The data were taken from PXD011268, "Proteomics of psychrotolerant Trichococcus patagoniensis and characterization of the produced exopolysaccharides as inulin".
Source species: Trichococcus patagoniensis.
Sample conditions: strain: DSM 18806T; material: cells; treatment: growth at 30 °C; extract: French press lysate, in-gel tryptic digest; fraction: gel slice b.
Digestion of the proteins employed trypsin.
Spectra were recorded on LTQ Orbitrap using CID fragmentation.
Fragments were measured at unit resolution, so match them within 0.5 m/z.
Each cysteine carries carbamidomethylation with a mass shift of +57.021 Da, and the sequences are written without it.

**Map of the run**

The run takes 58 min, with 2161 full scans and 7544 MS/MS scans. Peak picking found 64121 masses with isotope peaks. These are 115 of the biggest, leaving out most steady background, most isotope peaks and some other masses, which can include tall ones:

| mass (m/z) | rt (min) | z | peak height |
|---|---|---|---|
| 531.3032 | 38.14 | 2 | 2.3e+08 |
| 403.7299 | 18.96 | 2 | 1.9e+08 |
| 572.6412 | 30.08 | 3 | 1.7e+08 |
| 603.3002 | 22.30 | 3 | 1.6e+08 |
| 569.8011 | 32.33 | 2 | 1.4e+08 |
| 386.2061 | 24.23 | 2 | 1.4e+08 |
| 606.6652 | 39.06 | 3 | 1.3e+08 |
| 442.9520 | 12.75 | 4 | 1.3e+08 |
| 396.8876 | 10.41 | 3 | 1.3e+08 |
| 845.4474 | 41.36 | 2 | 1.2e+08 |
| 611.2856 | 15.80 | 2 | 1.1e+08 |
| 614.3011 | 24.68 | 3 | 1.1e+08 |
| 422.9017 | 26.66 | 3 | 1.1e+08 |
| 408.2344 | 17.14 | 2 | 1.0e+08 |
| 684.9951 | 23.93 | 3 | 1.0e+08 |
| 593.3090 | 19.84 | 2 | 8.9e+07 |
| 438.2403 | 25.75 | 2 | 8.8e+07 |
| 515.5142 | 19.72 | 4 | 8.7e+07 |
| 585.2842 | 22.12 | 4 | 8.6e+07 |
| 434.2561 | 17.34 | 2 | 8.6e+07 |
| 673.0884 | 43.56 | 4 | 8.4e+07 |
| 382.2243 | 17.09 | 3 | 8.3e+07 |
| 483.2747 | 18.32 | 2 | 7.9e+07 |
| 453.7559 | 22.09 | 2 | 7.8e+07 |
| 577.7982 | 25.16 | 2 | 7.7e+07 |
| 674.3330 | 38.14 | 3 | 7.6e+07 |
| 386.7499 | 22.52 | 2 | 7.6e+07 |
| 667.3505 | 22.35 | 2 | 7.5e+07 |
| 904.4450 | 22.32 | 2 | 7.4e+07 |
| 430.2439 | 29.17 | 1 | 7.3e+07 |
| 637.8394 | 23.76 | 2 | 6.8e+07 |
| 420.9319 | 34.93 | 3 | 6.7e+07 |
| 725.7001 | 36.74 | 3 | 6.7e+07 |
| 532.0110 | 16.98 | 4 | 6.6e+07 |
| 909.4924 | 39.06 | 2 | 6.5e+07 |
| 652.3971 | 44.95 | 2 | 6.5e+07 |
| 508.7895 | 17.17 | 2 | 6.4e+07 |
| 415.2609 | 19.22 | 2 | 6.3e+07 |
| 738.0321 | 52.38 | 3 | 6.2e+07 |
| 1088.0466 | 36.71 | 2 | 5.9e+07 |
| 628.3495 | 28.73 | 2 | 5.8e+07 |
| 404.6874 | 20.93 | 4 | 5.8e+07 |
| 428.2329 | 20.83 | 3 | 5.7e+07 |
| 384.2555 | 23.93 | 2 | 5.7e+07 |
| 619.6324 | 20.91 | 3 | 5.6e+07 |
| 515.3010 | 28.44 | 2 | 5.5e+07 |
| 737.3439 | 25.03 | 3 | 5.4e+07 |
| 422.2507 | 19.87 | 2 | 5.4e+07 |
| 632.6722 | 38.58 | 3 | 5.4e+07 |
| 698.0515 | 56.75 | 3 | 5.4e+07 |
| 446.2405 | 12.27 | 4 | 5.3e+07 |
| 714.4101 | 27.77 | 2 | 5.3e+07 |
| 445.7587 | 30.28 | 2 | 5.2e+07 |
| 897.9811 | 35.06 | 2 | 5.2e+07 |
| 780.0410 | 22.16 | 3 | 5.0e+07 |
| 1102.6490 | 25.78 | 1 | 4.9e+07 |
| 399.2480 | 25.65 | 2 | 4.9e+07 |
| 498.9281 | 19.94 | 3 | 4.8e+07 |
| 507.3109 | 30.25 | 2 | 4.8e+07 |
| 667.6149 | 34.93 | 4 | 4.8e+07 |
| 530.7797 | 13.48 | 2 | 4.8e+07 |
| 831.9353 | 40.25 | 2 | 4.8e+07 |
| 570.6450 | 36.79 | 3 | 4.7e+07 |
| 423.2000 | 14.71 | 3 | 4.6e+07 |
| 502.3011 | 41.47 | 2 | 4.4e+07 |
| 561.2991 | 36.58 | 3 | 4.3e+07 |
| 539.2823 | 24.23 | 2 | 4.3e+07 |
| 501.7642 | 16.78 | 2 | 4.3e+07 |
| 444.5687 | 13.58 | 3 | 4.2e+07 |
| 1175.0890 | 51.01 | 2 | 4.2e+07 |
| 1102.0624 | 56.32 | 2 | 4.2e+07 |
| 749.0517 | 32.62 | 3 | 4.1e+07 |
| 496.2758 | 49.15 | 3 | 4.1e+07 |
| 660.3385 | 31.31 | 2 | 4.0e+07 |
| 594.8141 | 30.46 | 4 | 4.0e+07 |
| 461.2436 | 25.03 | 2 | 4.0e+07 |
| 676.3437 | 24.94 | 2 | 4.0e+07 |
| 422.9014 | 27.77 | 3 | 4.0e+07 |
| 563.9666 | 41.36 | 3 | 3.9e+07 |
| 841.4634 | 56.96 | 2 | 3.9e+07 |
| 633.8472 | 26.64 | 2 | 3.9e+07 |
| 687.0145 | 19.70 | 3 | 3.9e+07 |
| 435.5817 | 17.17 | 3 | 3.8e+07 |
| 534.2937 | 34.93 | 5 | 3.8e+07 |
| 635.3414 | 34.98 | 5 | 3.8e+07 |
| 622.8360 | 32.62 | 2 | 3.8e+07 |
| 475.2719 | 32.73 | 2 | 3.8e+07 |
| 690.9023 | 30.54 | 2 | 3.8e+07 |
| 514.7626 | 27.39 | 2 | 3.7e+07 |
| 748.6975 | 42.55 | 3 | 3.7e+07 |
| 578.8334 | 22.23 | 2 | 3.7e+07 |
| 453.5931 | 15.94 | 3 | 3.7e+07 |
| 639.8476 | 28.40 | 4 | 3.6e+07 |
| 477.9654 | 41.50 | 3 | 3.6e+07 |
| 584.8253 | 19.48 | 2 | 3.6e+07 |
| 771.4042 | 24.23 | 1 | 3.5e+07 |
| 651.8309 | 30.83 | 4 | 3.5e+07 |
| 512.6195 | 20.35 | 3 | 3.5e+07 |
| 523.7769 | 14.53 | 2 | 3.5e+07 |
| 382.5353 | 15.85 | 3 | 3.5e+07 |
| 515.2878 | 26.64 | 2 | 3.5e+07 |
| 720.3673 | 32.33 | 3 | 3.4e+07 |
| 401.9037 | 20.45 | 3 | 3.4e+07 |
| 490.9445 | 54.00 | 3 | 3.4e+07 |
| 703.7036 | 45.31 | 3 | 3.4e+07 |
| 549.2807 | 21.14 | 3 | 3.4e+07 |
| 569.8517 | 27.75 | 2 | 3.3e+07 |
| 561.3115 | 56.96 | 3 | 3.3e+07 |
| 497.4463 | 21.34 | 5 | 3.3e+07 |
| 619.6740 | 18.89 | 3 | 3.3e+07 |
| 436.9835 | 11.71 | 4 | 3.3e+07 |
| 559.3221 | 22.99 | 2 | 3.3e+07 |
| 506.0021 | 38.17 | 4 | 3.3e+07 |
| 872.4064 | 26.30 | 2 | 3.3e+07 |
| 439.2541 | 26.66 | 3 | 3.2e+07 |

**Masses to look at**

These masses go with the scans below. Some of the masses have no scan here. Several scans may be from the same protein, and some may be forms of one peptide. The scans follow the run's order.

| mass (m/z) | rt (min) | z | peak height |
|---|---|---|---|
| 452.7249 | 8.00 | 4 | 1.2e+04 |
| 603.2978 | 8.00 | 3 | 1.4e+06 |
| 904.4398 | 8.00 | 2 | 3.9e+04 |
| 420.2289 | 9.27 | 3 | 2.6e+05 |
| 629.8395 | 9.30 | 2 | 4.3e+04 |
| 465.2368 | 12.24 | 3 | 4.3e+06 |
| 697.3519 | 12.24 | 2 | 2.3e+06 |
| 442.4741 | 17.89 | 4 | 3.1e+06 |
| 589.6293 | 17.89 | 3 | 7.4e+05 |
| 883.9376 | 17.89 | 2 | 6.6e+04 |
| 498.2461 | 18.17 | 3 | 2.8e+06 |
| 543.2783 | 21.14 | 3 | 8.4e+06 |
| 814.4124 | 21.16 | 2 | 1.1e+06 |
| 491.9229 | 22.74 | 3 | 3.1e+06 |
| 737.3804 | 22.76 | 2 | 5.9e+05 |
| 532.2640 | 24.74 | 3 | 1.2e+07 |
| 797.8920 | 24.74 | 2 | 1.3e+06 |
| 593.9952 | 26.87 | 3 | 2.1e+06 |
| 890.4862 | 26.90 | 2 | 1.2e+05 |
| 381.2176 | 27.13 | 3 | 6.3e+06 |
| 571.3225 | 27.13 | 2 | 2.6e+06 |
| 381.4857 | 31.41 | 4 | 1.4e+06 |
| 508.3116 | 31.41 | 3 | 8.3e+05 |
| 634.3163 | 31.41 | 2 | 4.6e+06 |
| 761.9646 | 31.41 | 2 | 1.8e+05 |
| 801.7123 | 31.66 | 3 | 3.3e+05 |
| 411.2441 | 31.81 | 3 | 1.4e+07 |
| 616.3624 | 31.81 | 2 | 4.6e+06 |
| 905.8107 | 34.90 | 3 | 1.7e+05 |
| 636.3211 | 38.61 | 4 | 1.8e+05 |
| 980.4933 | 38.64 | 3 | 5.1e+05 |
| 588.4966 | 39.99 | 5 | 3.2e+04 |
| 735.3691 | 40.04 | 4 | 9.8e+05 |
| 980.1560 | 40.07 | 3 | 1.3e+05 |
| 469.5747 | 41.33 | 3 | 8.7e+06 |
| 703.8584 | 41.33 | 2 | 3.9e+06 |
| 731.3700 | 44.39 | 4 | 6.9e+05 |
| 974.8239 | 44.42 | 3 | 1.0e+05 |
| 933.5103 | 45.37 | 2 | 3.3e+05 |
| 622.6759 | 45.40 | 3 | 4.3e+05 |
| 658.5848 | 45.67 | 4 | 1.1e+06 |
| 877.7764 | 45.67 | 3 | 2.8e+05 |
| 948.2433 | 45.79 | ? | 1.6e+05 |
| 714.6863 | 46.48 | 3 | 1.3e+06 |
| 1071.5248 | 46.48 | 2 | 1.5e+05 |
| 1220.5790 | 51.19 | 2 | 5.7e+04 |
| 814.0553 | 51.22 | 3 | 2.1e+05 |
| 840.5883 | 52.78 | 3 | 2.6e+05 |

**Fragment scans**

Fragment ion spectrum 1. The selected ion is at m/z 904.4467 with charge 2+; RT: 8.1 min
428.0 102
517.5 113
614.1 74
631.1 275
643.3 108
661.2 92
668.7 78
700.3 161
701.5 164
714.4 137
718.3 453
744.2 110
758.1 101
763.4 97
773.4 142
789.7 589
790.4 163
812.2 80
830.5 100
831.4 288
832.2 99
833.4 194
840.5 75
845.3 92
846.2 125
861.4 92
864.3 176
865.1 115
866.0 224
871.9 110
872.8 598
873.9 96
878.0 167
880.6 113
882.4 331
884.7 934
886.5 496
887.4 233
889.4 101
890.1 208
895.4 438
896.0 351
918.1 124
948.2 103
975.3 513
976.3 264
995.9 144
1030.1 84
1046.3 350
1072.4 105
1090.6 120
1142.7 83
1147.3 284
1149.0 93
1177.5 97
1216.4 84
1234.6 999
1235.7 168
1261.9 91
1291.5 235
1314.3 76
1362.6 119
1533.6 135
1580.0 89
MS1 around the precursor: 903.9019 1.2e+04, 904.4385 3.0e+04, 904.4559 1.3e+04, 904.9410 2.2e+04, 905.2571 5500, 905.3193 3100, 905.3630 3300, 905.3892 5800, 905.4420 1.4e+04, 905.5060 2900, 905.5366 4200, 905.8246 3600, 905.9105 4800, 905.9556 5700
Hits: {"TQSEKSTAGSLSGGNQQK": "99%"}
Protein: Nucleoside ABC transporter ATP-binding protein (C8U37_10729, A0A2T5ILF6)
Fragment ions:
428.0  b4-H2O
614.1  y6-NH3
631.1  y6
643.3  b6-H2O
661.2  b6
700.3  y7-H2O
718.3  y7
744.2  b7-H2O
789.7  y16^2
831.4  y8
832.2  y8 isotope
833.4  b8
890.1  b9
895.4  precursor-H2O^2
918.1  y9
975.3  y10
976.3  y10 isotope
1046.3  y11
1072.4  b11-H2O
1147.3  y12
1177.5  b12
1216.4  b13-H2O or y13-H2O
1234.6  y13
1235.7  y13 isotope
1291.5  b14
1362.6  y14
1533.6  b16

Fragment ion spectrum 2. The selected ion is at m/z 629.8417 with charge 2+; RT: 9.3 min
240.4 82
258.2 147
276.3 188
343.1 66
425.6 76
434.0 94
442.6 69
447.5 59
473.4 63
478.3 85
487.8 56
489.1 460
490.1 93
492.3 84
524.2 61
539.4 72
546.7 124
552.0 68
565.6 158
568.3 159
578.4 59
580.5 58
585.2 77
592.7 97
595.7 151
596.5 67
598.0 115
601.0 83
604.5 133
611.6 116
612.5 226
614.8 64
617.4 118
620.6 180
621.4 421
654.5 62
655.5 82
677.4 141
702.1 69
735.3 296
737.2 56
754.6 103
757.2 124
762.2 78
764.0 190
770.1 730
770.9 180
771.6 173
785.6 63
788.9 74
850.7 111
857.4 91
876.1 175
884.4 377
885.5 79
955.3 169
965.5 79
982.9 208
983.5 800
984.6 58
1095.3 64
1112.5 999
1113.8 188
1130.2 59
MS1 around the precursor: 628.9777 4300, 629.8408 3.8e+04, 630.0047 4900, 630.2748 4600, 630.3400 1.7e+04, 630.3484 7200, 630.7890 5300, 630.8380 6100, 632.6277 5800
Hits: {"IIRNASDNVEK": "99%"}
Protein: Bifunctional protein GlmU (glmU, A0A2T5IPB8)
Fragment ions:
276.3  y2
489.1  y4
490.1  y4 isotope
492.3  b9^2
568.3  b5
620.6  precursor-H2O^2
655.5  b6
762.2  y7
770.1  b7
770.9  b7 isotope
876.1  y8
884.4  b8
885.5  b8 isotope
965.5  b9-H2O
983.5  b9
984.6  b9 isotope
1095.3  b10-NH3
1112.5  b10

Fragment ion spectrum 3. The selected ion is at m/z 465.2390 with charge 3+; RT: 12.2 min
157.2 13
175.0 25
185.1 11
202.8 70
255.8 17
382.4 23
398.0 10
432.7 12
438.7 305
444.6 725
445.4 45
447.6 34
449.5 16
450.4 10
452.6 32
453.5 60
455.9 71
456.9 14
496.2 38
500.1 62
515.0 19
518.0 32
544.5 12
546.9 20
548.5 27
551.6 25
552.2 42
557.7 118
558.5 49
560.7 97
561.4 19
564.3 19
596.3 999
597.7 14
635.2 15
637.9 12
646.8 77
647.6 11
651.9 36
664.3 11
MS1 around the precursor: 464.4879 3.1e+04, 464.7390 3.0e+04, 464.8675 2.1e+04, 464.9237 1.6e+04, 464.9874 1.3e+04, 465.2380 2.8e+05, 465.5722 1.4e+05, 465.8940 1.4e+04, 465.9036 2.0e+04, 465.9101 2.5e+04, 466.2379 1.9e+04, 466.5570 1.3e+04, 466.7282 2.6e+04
Hits: {"TTAEDIKAM(ox)GNVK": "99%"}
Protein: GMP synthase [glutamine-hydrolyzing] (guaA, A0A2T5IMV0)
Fragment ions:
175.0  a2
382.4  y7^2
438.7  y8^2
496.2  y9^2
560.7  y10^2
596.3  y11^2
646.8  y12^2

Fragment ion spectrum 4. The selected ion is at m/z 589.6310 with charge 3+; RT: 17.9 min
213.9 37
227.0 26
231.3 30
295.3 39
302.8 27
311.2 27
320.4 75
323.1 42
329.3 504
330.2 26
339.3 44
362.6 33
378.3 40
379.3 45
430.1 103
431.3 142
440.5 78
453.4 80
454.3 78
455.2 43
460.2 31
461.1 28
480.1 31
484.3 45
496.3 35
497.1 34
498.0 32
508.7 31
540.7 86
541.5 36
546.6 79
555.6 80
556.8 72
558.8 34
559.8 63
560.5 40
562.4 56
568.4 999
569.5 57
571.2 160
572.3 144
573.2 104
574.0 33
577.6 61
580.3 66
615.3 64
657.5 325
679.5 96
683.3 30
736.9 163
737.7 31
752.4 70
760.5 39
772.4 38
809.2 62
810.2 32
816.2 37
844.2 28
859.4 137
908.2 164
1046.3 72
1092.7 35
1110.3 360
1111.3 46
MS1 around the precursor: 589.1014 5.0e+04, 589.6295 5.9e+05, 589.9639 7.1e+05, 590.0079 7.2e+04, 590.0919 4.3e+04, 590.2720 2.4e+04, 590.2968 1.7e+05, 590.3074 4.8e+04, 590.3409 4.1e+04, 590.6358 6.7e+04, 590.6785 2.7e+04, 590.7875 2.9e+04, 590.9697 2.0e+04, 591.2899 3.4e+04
Hits: {"FM(ox)DKLTGVSDPEQKR": "99%"}
Protein: GMP synthase [glutamine-hydrolyzing] (guaA, A0A2T5IMV0)
Fragment ions:
329.3  y5^2
430.1  y7^2
431.3  y3
453.4  y12^3
540.7  y14^3
555.6  b10^2
558.8  y10^2
615.3  y11^2
657.5  y5
679.5  y12^2
736.9  y13^2
752.4  b6
772.4  y6
859.4  y7
908.2  b8
1110.3  b10
1111.3  b10 isotope

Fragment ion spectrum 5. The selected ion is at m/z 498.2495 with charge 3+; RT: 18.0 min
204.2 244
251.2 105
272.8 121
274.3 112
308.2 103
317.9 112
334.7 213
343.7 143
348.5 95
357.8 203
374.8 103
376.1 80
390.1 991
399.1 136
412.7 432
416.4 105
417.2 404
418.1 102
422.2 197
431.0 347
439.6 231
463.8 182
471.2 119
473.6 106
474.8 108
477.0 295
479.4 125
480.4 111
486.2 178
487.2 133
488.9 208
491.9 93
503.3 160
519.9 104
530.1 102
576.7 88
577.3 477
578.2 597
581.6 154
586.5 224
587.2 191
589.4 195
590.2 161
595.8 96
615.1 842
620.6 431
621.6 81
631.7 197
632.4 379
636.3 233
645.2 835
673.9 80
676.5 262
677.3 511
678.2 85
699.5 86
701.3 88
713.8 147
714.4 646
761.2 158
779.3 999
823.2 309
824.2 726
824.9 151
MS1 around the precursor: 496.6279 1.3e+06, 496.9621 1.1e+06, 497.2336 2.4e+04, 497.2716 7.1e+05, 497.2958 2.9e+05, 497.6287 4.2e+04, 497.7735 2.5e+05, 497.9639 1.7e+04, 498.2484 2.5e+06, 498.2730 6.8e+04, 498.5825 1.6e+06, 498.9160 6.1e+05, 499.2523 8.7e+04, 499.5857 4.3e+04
Hits: {"KGEGDQVM(ox)ESLVGK": "99%"}
Protein: GMP synthase [glutamine-hydrolyzing] (guaA, A0A2T5IMV0)
Fragment ions:
204.2  y2
357.8  b7^2
390.1  y7^2
416.4  y4
439.6  y8^2
503.3  y5
595.8  b11^2
632.4  y6
645.2  b12^2
673.9  b13^2 or y13-H2O^2
714.4  b7
779.3  y7

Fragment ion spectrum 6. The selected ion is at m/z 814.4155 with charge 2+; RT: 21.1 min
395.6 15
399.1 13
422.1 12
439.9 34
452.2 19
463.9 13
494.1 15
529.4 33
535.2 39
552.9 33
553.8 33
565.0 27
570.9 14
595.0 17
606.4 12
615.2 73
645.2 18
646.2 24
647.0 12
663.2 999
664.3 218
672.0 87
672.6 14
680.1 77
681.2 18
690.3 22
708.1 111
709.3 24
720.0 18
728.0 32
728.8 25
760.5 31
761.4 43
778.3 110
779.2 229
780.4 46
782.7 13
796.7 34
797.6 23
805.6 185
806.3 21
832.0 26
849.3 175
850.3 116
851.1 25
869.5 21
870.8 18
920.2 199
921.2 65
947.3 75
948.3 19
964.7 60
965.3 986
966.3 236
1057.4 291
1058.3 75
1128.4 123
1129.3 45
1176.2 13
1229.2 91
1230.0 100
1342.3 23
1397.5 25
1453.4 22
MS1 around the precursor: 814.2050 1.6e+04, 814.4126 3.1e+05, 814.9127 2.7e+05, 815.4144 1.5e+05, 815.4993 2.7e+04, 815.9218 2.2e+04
Hits: {"ATILTAHAADPNGYGR": "99%"}
Protein: Bifunctional protein GlmU (glmU, A0A2T5IPB8)
Fragment ions:
615.2  y12^2
646.2  y6-NH3
663.2  y6
664.3  y6 isotope
672.0  y13^2
690.3  b7-H2O
708.1  b7
709.3  b7 isotope
761.4  b8-H2O
778.3  y7
779.2  b8
805.6  precursor-H2O^2
849.3  y8
920.2  y9
921.2  y9 isotope
947.3  b10-H2O
948.3  b10-H2O isotope
965.3  b10
966.3  b10 isotope
1057.4  y10
1058.3  y10 isotope
1128.4  y11
1129.3  y11 isotope
1229.2  y12
1342.3  y13
1453.4  b15

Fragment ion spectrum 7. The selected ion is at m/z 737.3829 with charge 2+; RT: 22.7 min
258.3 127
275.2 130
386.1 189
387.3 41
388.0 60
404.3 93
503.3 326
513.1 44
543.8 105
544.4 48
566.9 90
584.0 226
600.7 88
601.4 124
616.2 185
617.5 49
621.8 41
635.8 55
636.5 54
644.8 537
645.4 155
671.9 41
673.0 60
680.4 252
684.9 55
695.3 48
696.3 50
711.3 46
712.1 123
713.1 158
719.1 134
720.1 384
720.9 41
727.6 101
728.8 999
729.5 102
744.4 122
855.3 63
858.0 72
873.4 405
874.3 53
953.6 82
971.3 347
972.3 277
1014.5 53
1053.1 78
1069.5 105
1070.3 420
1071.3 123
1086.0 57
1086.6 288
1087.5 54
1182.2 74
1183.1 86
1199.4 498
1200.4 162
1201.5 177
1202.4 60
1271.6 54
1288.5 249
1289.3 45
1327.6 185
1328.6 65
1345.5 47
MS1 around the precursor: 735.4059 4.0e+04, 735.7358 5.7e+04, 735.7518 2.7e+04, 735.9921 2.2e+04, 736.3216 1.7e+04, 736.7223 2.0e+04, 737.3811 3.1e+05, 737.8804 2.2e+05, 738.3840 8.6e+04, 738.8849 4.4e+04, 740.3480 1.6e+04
Hits: {"NASDNVEKIVEQK": "99%"}
Protein: Bifunctional protein GlmU (glmU, A0A2T5IPB8)
Fragment ions:
275.2  y2
386.1  y3-H2O
387.3  y3-H2O isotope
388.0  b4
404.3  y3
503.3  y4
543.8  y9^2
584.0  b6-NH3
601.4  y10^2
616.2  y5
644.8  y11^2
680.4  y12^2
712.1  b7-H2O
713.1  b7-NH3
744.4  y6
855.3  y7-H2O
873.4  y7
874.3  y7 isotope
971.3  b9
1069.5  y9-NH3
1070.3  b10
1071.3  b10 isotope
1086.6  y9
1087.5  y9 isotope
1199.4  b11
1200.4  b11 isotope
1201.5  y10
1202.4  y10 isotope
1271.6  y11-NH3
1288.5  y11
1289.3  y11 isotope
1327.6  b12
1328.6  b12 isotope

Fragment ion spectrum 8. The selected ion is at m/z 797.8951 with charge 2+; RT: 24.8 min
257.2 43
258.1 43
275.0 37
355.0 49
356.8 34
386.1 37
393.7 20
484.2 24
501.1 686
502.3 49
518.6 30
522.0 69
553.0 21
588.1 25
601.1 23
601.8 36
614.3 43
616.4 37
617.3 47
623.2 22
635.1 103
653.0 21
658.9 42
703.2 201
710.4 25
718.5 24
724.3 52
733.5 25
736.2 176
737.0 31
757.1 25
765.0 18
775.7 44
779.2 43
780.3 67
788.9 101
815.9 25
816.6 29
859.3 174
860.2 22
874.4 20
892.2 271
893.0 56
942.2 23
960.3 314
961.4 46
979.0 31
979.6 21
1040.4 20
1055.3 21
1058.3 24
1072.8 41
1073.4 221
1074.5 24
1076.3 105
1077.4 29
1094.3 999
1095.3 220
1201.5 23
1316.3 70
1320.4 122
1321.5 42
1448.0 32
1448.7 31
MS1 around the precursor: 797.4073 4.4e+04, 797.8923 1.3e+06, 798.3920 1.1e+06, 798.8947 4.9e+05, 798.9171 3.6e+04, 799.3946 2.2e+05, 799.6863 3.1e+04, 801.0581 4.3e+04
Hits: {"FMDKLTGVSDPEQK": "99%"}
Protein: GMP synthase [glutamine-hydrolyzing] (guaA, A0A2T5IMV0)
Fragment ions:
275.0  y2
501.1  y4
502.3  y4 isotope
522.0  b4
635.1  b5
703.2  y6
724.3  y13^2
736.2  b6
788.9  precursor-H2O^2
859.3  y8
860.2  y8 isotope
892.2  b8
893.0  b8 isotope
942.2  y9-H2O
960.3  y9
1055.3  y10-H2O
1073.4  y10
1074.5  y10 isotope
1076.3  b10-H2O
1094.3  b10
1095.3  b10 isotope
1201.5  y11
1320.4  b12
1321.5  b12 isotope

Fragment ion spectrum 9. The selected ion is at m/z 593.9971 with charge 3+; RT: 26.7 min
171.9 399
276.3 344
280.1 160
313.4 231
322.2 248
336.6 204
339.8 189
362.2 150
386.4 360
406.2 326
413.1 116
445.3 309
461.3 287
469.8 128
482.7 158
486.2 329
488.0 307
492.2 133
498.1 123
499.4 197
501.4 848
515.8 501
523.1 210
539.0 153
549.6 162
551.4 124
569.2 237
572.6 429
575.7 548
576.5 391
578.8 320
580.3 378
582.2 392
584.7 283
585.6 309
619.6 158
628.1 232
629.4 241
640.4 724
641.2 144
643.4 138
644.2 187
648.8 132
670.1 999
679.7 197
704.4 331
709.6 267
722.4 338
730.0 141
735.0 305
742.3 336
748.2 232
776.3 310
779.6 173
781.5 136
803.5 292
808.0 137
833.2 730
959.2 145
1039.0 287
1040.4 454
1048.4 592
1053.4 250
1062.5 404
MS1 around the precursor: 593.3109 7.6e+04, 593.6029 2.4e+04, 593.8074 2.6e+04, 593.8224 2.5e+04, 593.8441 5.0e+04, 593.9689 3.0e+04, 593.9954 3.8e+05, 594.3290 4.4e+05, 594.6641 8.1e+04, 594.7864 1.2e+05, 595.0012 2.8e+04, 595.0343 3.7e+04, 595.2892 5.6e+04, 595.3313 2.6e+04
Hits: {"EVDRNPSLLIAAQPTR": "85%", "anything else": "15%"}
Protein: Nucleoside ABC transporter ATP-binding protein (C8U37_10729, A0A2T5ILF6)
Fragment ions:
276.3  y2
492.2  y9^2
501.4  y4
551.4  y15^3
572.6  y5
640.4  b12^2
643.4  y6
704.4  b13^2
776.3  y14^2
781.5  b7-NH3
803.5  b15^2

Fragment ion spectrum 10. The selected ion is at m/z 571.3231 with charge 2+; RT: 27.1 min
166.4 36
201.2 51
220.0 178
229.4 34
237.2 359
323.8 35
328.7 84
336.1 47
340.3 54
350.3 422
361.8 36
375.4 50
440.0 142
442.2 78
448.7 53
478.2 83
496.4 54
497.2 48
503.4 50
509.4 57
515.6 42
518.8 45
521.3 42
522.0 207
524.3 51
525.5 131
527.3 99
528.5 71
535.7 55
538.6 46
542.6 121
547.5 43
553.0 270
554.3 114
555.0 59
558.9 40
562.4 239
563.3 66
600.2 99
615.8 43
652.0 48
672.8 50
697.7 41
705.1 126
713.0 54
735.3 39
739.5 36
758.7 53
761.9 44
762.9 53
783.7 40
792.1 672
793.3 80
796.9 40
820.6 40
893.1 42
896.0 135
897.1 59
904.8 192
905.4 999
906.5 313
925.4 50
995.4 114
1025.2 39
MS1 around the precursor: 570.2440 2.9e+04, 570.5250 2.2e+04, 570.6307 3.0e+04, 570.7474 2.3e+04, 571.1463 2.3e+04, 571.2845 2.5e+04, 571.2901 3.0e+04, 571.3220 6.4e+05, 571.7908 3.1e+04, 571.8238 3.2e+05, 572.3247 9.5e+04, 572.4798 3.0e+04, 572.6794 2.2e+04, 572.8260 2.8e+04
Hits: {"VHIGNFVEVK": "99%"}
Protein: Bifunctional protein GlmU (glmU, A0A2T5IPB8)
Fragment ions:
220.0  b2-NH3
237.2  b2
350.3  b3
521.3  b5
522.0  y9^2
562.4  precursor-H2O^2
735.3  y6
792.1  y7
793.3  y7 isotope
905.4  y8
906.5  y8 isotope
995.4  b9

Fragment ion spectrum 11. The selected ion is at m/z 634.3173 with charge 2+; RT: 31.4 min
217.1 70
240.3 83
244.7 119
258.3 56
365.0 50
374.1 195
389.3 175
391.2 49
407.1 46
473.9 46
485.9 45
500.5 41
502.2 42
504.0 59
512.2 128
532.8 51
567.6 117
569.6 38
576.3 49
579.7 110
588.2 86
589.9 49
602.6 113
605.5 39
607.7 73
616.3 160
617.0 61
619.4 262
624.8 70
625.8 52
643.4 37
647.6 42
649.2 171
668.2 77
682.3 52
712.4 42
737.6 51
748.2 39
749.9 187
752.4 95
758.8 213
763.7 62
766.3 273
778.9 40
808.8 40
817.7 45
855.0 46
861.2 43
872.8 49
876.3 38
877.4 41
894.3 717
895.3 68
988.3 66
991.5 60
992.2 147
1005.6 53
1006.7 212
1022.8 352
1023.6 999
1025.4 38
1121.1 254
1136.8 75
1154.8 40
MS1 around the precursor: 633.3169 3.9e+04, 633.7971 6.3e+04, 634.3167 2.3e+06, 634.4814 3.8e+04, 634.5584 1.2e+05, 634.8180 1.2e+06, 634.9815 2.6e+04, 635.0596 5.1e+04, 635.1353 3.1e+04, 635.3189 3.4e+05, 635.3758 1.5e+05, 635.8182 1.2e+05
Hits: {"MIEQFTELEK": "99%"}
Protein: GMP synthase [glutamine-hydrolyzing] (guaA, A0A2T5IMV0)
Fragment ions:
217.1  a2
374.1  b3
389.3  y3
502.2  b4
512.2  y8^2
619.4  y5
649.2  b5
766.3  y6
861.2  b7-H2O
877.4  y7-NH3
894.3  y7
895.3  y7 isotope
992.2  b8
1023.6  y8

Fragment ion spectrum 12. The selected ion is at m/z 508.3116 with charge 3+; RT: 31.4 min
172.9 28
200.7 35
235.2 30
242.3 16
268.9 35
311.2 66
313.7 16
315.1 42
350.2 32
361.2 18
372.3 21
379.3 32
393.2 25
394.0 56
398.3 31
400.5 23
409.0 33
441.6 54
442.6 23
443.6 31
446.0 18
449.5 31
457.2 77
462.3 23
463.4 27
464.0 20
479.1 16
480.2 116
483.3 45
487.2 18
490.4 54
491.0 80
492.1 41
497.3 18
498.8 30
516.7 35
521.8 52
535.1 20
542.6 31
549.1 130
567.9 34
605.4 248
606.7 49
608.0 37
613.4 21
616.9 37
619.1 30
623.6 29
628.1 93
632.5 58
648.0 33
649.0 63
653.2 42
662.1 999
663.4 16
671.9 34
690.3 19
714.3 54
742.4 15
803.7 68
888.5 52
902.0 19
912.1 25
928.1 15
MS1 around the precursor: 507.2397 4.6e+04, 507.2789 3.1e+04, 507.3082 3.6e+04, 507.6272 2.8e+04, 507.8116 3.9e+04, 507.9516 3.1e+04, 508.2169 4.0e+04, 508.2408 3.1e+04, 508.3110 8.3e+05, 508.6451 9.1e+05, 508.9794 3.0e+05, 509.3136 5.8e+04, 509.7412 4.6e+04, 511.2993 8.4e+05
Hits: {"SIILITHKLDEIK": "99%"}
Protein: Nucleoside ABC transporter ATP-binding protein (C8U37_10729, A0A2T5ILF6)
Fragment ions:
549.1  y9^2
567.9  b10^2
605.4  y10^2
632.5  b11^2
662.1  y11^2

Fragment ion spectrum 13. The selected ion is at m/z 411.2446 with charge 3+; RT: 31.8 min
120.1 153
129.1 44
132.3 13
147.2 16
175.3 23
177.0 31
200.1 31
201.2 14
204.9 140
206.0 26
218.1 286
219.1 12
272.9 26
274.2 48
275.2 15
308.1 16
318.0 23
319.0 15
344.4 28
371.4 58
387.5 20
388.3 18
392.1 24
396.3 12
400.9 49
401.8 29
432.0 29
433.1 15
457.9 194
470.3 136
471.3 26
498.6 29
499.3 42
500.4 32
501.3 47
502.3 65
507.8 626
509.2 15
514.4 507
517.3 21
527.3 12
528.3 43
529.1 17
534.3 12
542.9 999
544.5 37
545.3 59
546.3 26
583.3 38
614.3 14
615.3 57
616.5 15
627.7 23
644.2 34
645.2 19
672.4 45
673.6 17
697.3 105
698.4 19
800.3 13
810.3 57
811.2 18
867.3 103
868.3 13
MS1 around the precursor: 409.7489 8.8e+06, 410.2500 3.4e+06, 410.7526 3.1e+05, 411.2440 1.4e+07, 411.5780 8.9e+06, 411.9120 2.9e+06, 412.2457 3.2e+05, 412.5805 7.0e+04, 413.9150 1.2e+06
Hits: {"FGLNIVRVDAK": "99%"}
Protein: GMP synthase [glutamine-hydrolyzing] (guaA, A0A2T5IMV0)
Fragment ions:
120.1  immonium F
177.0  a2
200.1  y2-H2O
204.9  b2
218.1  y2
344.4  y6^2
457.9  y8^2
507.8  b9^2
514.4  y9^2
542.9  y10^2
545.3  b5
546.3  b5 isotope
644.2  b6

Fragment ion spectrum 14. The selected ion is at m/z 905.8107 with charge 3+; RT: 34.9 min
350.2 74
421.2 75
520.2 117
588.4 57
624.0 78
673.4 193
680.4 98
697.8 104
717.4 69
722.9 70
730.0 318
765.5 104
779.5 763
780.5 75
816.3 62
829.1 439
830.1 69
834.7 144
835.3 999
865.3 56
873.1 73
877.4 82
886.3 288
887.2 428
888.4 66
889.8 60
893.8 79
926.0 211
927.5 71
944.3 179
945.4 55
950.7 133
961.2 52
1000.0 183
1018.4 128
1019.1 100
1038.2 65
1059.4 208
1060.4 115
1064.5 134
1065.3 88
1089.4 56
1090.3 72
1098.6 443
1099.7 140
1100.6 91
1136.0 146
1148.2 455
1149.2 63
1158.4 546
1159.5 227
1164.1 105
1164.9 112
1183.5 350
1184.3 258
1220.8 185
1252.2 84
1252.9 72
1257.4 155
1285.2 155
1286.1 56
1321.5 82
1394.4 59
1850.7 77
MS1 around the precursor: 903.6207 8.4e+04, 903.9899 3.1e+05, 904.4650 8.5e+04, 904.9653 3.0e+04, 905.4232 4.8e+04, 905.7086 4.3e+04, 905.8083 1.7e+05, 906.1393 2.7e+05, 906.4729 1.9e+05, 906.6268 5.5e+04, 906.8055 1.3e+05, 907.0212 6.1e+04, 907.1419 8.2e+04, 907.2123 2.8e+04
Hits: {"VLHAVCGKPMVEHVVDQVEAAGIEK": "99%"}
Protein: Bifunctional protein GlmU (glmU, A0A2T5IPB8)
Fragment ions:
350.2  b3
421.2  b4
520.2  b5
680.4  b6
697.8  y13^2
717.4  y7
730.0  b13^2
779.5  b14^2
816.3  y8
829.1  b15^2
835.3  y23^3
865.3  b8
877.4  y16^2 or b16-H2O^2
886.3  b16^2
926.0  y17^2
927.5  y9-NH3
944.3  y9
950.7  b17^2
1000.0  b18^2
1018.4  y19^2
1059.4  y10
1060.4  y10 isotope
1064.5  b19^2
1089.4  y20-H2O^2
1098.6  y20^2
1136.0  b21^2
1148.2  y21^2
1158.4  y11
1159.5  y11 isotope
1164.1  b22^2
1183.5  y22^2
1220.8  b23^2
1252.2  y23^2
1257.4  y12
1285.2  b24^2
1321.5  b12
1394.4  y13
1850.7  y17

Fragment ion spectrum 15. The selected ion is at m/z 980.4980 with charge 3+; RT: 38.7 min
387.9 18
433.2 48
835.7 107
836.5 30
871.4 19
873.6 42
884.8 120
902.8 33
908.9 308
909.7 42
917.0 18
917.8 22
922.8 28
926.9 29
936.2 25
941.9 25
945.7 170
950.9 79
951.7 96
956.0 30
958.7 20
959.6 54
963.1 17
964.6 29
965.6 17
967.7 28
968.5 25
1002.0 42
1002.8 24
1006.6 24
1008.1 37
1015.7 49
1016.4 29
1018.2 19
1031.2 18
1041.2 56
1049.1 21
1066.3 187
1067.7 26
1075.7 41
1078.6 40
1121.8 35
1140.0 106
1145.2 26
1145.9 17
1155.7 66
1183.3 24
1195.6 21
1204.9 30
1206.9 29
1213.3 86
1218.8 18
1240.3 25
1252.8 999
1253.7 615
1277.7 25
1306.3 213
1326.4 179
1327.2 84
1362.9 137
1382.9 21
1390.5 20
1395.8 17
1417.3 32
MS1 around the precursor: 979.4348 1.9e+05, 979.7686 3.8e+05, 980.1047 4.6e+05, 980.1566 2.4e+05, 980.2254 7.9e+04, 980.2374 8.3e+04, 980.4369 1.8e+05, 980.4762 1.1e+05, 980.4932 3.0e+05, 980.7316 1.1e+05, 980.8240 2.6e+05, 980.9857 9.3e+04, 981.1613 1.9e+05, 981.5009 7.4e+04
Hits: {"TIIGEDCFIGSGSELSNTTIGDRVQIR selected as M+1": "90%"}
Protein: Bifunctional protein GlmU (glmU, A0A2T5IPB8)
Fragment ions:
873.6  y16^2
908.9  y25^3
945.7  y18^2
1002.0  y19^2
1075.7  y20^2
1155.7  y21^2
1213.3  y22^2
1277.7  y23^2
1306.3  y24^2
1326.4  b25^2
1362.9  y25^2
1382.9  b26^2

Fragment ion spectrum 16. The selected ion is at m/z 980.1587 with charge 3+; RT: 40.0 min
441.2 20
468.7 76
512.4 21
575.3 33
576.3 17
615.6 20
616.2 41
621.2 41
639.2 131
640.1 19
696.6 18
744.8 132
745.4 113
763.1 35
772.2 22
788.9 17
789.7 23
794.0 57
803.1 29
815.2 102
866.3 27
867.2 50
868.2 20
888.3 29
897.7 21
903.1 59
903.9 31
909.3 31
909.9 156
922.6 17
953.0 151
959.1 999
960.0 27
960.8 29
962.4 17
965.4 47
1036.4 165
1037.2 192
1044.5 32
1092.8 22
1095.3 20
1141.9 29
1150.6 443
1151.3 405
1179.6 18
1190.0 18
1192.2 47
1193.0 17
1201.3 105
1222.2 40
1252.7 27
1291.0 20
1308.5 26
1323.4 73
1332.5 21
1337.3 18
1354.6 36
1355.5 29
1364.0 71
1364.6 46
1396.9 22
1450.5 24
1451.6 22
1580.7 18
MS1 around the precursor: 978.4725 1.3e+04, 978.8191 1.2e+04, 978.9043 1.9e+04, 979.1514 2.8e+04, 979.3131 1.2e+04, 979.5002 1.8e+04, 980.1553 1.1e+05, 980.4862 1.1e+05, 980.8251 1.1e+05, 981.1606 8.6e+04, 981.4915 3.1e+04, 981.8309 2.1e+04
Hits: {"VIPADEREYGRSDIEILDLDTPM(ox)FK": "99%"}
Protein: GMP synthase [glutamine-hydrolyzing] (guaA, A0A2T5IMV0)
Fragment ions:
441.2  y3
621.2  y5-H2O
639.2  y5
640.1  y5 isotope
744.8  b13^2
815.2  y20^3
909.9  y23^3
965.4  y8-NH3
1036.4  b18^2
1150.6  b20^2
1201.3  b21^2
1222.2  y20^2
1323.4  b23^2
1364.0  y23^2
1396.9  b24^2

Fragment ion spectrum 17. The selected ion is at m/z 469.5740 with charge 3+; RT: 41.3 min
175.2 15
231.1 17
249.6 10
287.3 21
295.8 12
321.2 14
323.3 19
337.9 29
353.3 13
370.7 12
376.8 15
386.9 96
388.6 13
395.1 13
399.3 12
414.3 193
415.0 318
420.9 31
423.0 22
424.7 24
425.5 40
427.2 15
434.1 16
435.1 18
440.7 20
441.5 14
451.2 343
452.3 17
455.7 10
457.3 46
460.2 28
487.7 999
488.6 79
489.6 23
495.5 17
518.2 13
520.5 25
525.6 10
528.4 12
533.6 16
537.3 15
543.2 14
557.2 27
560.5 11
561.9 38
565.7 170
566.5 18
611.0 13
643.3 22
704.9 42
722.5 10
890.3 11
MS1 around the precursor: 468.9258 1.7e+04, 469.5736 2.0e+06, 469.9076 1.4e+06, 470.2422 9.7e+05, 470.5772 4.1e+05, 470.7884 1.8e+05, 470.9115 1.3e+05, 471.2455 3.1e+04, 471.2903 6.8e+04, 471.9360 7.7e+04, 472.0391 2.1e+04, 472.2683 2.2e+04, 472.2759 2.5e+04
Hits: {"EFGVFSELVSHR": "99%"}
Protein: GMP synthase [glutamine-hydrolyzing] (guaA, A0A2T5IMV0)
Fragment ions:
414.3  y7^2
487.7  y8^2
565.7  y10^2

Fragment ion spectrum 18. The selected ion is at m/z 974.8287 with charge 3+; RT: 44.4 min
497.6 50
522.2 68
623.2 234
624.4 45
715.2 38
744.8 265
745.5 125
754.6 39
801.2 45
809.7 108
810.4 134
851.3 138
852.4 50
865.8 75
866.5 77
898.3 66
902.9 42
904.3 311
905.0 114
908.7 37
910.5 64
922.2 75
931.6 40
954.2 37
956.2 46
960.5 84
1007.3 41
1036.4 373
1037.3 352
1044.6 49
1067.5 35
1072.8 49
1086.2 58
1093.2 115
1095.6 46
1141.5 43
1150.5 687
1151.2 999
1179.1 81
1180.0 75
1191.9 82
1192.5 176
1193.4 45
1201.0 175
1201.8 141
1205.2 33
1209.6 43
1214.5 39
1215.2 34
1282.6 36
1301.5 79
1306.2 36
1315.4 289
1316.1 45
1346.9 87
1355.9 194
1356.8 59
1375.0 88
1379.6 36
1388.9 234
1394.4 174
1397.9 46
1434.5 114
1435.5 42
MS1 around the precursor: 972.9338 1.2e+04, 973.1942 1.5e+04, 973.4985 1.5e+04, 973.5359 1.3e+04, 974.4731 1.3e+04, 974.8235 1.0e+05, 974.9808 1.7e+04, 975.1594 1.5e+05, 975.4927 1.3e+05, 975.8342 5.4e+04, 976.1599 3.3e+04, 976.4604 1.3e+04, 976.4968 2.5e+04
Against scan 16, this peptide measures about 15.99 Da lighter. Shared peaks include scan 16's b13^2, b18^2, b20^2 and b21^2. Shifted by that mass, divided by the ion's charge: scan 16's b23^2 to 1315.4, b24^2 to 1388.9, y5 to 623.2, y23^2 to 1355.9, y23^3 to 904.3.
Hits: {"VIPADEREYGRSDIEILDLDTPMFK": "99%"}
Protein: GMP synthase [glutamine-hydrolyzing] (guaA, A0A2T5IMV0)
Fragment ions:
522.2  y4
623.2  y5
744.8  b13^2
809.7  y20^3 or y14-H2O^2
851.3  y7
852.4  y7 isotope
904.3  y23^3
910.5  b8
1036.4  b18^2
1093.2  b19^2
1150.5  b20^2
1192.5  y10
1193.4  y10 isotope
1201.0  b21^2
1315.4  b23^2
1355.9  y23^2
1388.9  b24^2
1434.5  y12
1435.5  y12 isotope

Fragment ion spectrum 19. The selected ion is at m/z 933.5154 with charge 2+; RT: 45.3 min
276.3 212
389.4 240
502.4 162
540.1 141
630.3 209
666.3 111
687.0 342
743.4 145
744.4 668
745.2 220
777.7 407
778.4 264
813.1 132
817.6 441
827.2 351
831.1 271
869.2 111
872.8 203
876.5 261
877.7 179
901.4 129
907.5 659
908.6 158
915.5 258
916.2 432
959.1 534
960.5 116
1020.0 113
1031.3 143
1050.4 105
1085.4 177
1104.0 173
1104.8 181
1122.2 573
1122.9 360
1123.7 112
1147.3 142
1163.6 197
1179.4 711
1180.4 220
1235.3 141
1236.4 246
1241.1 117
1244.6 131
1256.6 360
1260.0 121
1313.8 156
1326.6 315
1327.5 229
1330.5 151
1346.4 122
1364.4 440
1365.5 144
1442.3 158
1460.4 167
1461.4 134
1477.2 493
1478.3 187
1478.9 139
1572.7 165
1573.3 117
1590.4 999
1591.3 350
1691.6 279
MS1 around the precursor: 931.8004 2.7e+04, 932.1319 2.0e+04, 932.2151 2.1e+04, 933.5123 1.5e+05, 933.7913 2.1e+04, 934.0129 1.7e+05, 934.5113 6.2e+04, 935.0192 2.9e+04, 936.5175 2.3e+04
Hits: {"IVVLDFGSQYNQLITR": "99%"}
Protein: GMP synthase [glutamine-hydrolyzing] (guaA, A0A2T5IMV0)
Fragment ions:
540.1  b5
630.3  y5
687.0  b6
744.4  y6 or b7
777.7  y13^2
813.1  b8-H2O
827.2  y14^2
831.1  b8
907.5  y7
908.6  y7 isotope
959.1  b9
1122.2  y9
1179.4  y10
1180.4  y10 isotope
1236.4  b11
1326.6  y11
1327.5  y11 isotope
1346.4  b12-H2O
1364.4  b12
1365.5  b12 isotope
1460.4  b13-NH3
1461.4  b13-NH3 isotope
1572.7  b14-H2O
1590.4  b14
1591.3  b14 isotope
1691.6  b15

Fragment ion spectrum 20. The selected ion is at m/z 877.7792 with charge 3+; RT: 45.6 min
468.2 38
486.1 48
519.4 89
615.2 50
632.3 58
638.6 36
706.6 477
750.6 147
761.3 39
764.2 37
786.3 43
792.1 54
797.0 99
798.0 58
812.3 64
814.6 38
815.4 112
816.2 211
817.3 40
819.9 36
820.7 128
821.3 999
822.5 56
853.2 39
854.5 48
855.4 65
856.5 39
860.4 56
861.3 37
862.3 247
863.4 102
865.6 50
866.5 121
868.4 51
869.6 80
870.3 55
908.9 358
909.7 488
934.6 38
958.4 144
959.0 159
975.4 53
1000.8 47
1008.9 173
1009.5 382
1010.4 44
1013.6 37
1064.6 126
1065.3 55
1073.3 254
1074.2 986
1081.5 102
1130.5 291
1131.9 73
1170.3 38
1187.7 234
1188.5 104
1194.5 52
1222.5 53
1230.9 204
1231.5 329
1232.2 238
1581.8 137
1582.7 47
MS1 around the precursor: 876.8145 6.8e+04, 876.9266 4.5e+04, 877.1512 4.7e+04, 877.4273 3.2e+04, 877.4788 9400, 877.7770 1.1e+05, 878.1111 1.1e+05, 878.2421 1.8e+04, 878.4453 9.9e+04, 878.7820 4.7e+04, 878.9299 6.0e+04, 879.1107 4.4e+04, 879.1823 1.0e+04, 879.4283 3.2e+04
Hits: {"GLSDIETVWMSHGDKITEIPAGFK": "99%"}
Protein: GMP synthase [glutamine-hydrolyzing] (guaA, A0A2T5IMV0)
Fragment ions:
468.2  b5-H2O
486.1  b5
519.4  y5
615.2  b6
632.3  y6
638.6  y12^2
750.6  y14^2
815.4  b8
816.2  y15^2
819.9  b15-H2O^2
821.3  y22^3
862.3  y8
863.4  y8 isotope
908.9  y16^2
958.4  y17^2 or y9-NH3
975.4  y9
1008.9  y18^2
1064.6  y19-H2O^2
1073.3  y19^2
1130.5  y20^2
1187.7  y21^2
1231.5  y22^2

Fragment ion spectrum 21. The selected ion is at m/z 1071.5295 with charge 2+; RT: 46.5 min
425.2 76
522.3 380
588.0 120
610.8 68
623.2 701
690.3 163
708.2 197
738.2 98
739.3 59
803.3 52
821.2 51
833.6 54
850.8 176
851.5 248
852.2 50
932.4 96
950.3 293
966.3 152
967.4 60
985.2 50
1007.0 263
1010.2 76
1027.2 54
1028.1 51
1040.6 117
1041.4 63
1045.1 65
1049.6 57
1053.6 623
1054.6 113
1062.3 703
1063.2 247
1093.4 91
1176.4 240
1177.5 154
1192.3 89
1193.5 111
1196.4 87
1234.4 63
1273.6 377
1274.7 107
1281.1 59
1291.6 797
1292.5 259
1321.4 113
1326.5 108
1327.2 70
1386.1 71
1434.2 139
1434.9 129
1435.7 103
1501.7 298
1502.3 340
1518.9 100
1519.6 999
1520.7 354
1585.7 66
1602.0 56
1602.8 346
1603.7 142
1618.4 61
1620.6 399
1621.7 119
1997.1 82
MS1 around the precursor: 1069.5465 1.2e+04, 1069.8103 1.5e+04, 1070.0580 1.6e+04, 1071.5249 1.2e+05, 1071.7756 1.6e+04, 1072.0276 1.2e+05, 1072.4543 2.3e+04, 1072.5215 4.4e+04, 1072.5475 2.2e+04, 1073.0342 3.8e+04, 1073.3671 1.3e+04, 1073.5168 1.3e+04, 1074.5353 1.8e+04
Compared with scan 18, this peptide measures about 780.42 Da lighter. The peaks in common include scan 18's y4, y5 and y7.
Hits: {"EYGRSDIEILDLDTPMFK": "99%"}
Protein: GMP synthase [glutamine-hydrolyzing] (guaA, A0A2T5IMV0)
Fragment ions:
425.2  y3
522.3  y4
623.2  y5
690.3  b6-H2O
708.2  b6
738.2  y6
739.3  y6 isotope
803.3  b7-H2O
821.2  b7
851.5  y7
932.4  b8-H2O
950.3  b8
966.3  y8
967.4  y8 isotope
1007.0  y17^2
1062.3  precursor-H2O^2
1176.4  b10
1177.5  b10 isotope
1291.6  b11
1292.5  b11 isotope
1321.4  y11
1501.7  b13-H2O
1519.6  b13
1520.7  b13 isotope
1620.6  b14
1621.7  b14 isotope

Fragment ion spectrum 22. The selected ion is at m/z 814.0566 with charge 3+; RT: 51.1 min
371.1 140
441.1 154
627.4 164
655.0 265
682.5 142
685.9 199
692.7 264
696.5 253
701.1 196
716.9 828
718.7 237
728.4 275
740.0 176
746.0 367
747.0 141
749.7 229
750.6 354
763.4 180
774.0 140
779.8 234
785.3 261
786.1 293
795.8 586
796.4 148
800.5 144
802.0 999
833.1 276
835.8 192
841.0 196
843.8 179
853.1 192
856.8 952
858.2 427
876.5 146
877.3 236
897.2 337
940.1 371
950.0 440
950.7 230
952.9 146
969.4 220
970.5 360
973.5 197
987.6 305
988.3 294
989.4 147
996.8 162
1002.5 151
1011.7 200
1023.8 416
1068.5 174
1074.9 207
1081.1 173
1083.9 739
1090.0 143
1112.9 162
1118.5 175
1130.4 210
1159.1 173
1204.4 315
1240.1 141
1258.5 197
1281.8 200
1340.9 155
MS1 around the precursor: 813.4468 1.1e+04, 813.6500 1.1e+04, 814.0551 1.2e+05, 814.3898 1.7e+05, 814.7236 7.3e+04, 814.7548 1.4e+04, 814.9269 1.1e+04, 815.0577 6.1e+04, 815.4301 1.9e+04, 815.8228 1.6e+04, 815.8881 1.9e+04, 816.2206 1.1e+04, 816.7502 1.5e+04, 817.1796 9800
Hits: {"DASPEEVLVQEINTGTYAFDNK": "90%"}
Protein: Bifunctional protein GlmU (glmU, A0A2T5IPB8)
Fragment ions:
371.1  b4
750.6  y13^2
763.4  b14^2
800.5  y14^2
856.8  y15^2
858.2  y7
940.1  b9
1023.8  b19-H2O^2
1068.5  b10
1083.9  y19^2
1130.4  y10

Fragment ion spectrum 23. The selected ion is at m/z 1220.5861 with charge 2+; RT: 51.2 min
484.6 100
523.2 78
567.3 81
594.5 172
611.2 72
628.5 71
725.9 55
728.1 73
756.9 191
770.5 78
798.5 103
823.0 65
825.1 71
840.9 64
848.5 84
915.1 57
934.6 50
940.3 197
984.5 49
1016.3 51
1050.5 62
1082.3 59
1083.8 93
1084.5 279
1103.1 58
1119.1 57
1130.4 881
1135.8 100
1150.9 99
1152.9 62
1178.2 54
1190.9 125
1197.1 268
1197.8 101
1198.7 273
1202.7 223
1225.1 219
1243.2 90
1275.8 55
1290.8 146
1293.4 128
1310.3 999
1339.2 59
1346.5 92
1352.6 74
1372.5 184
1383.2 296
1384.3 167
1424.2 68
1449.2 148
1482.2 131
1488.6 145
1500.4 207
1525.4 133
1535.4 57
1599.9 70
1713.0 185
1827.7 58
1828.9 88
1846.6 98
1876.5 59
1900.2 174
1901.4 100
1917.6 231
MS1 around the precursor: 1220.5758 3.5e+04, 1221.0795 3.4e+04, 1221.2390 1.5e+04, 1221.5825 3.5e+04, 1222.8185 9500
The same neutral mass as scan 22, at another charge and at about the same time. Recurring here: that scan's b9, y10 and y19^2.
Hits: {"DASPEEVLVQEINTGTYAFDNK": "99%"}
Protein: Bifunctional protein GlmU (glmU, A0A2T5IPB8)
Fragment ions:
523.2  y4
728.1  b7
756.9  y6
823.0  b8-H2O
915.1  y8
940.3  b9
1016.3  y9
1083.8  y19^2
1130.4  y10
1197.1  b11
1243.2  y11
1293.4  b12-NH3
1310.3  b12
1372.5  y12
1500.4  y13
1525.4  b14
1846.6  b17
1917.6  b18

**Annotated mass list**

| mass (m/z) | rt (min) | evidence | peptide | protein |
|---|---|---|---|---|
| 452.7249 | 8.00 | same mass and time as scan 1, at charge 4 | TQSEKSTAGSLSGGNQQK | Nucleoside ABC transporter ATP-binding protein (A0A2T5ILF6) |
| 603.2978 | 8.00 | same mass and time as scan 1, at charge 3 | TQSEKSTAGSLSGGNQQK | Nucleoside ABC transporter ATP-binding protein (A0A2T5ILF6) |
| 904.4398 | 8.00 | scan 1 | TQSEKSTAGSLSGGNQQK | Nucleoside ABC transporter ATP-binding protein (A0A2T5ILF6) |
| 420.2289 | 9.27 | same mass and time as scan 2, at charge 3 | IIRNASDNVEK | glmU |
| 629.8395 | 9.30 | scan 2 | IIRNASDNVEK | glmU |
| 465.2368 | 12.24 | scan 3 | TTAEDIKAM(ox)GNVK | guaA |
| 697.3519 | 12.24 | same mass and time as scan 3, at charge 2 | TTAEDIKAM(ox)GNVK | guaA |
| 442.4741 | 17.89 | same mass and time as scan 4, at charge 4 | FM(ox)DKLTGVSDPEQKR | guaA |
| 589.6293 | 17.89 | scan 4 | FM(ox)DKLTGVSDPEQKR | guaA |
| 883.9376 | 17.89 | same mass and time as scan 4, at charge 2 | FM(ox)DKLTGVSDPEQKR | guaA |
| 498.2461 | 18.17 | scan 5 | KGEGDQVM(ox)ESLVGK | guaA |
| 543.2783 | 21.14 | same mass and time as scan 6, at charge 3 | ATILTAHAADPNGYGR | glmU |
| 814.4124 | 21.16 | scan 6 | ATILTAHAADPNGYGR | glmU |
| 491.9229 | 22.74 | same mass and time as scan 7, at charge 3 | NASDNVEKIVEQK | glmU |
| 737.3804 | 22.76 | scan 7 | NASDNVEKIVEQK | glmU |
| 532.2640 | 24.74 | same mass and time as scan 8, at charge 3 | FMDKLTGVSDPEQK | guaA |
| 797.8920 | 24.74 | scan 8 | FMDKLTGVSDPEQK | guaA |
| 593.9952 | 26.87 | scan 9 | EVDRNPSLLIAAQPTR | Nucleoside ABC transporter ATP-binding protein (A0A2T5ILF6) |
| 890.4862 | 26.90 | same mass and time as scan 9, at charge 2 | EVDRNPSLLIAAQPTR | Nucleoside ABC transporter ATP-binding protein (A0A2T5ILF6) |
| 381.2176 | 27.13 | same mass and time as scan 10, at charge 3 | VHIGNFVEVK | glmU |
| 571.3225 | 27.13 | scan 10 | VHIGNFVEVK | glmU |
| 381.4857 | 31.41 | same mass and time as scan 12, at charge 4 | SIILITHKLDEIK | Nucleoside ABC transporter ATP-binding protein (A0A2T5ILF6) |
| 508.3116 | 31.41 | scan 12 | SIILITHKLDEIK | Nucleoside ABC transporter ATP-binding protein (A0A2T5ILF6) |
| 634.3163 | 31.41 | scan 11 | MIEQFTELEK | guaA |
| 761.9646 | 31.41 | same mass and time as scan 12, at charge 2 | SIILITHKLDEIK | Nucleoside ABC transporter ATP-binding protein (A0A2T5ILF6) |
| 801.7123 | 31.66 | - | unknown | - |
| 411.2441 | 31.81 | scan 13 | FGLNIVRVDAK | guaA |
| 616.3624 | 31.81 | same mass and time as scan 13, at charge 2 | FGLNIVRVDAK | guaA |
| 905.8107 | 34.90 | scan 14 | VLHAVCGKPMVEHVVDQVEAAGIEK | glmU |
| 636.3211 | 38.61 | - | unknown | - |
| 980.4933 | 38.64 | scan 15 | TIIGEDCFIGSGSELSNTTIGDRVQIR selected as M+1 | glmU |
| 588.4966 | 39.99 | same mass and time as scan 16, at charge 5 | VIPADEREYGRSDIEILDLDTPM(ox)FK | guaA |
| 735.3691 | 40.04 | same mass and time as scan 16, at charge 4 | VIPADEREYGRSDIEILDLDTPM(ox)FK | guaA |
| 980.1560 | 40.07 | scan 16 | VIPADEREYGRSDIEILDLDTPM(ox)FK | guaA |
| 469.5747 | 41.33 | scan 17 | EFGVFSELVSHR | guaA |
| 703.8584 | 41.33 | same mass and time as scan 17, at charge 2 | EFGVFSELVSHR | guaA |
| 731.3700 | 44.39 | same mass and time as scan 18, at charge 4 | VIPADEREYGRSDIEILDLDTPMFK | guaA |
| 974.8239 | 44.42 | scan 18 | VIPADEREYGRSDIEILDLDTPMFK | guaA |
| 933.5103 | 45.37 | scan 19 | IVVLDFGSQYNQLITR | guaA |
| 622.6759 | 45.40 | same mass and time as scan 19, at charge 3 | IVVLDFGSQYNQLITR | guaA |
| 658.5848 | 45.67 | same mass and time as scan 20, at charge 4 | GLSDIETVWMSHGDKITEIPAGFK | guaA |
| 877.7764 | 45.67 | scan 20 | GLSDIETVWMSHGDKITEIPAGFK | guaA |
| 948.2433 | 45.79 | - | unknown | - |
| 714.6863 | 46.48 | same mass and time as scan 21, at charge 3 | EYGRSDIEILDLDTPMFK | guaA |
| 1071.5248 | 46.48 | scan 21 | EYGRSDIEILDLDTPMFK | guaA |
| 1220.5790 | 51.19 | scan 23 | DASPEEVLVQEINTGTYAFDNK | glmU |
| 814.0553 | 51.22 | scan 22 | DASPEEVLVQEINTGTYAFDNK | glmU |
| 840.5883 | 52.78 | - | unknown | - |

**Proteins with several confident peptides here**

- Scans 1, 9 and 12: 3 peptides of Nucleoside ABC transporter ATP-binding protein (C8U37_10729, A0A2T5ILF6). These scans cover residues 195-207, 395-412 and 418-433 of its 524 residues.
- Scans 2, 6, 7, 10, 14, 15, 22 and 23: 7 peptides of Bifunctional protein GlmU (glmU, A0A2T5IPB8). These scans cover residues 24-48, 126-179, 285-311 and 342-351 of its 458 residues.
- Scans 3, 4, 5, 8, 11, 13, 16, 17, 18, 19, 20 and 21: 11 peptides of GMP synthase [glutamine-hydrolyzing] (guaA, A0A2T5IMV0). These scans cover residues 1-26, 30-54, 102-150, 262-286 and 289-303 of its 517 residues.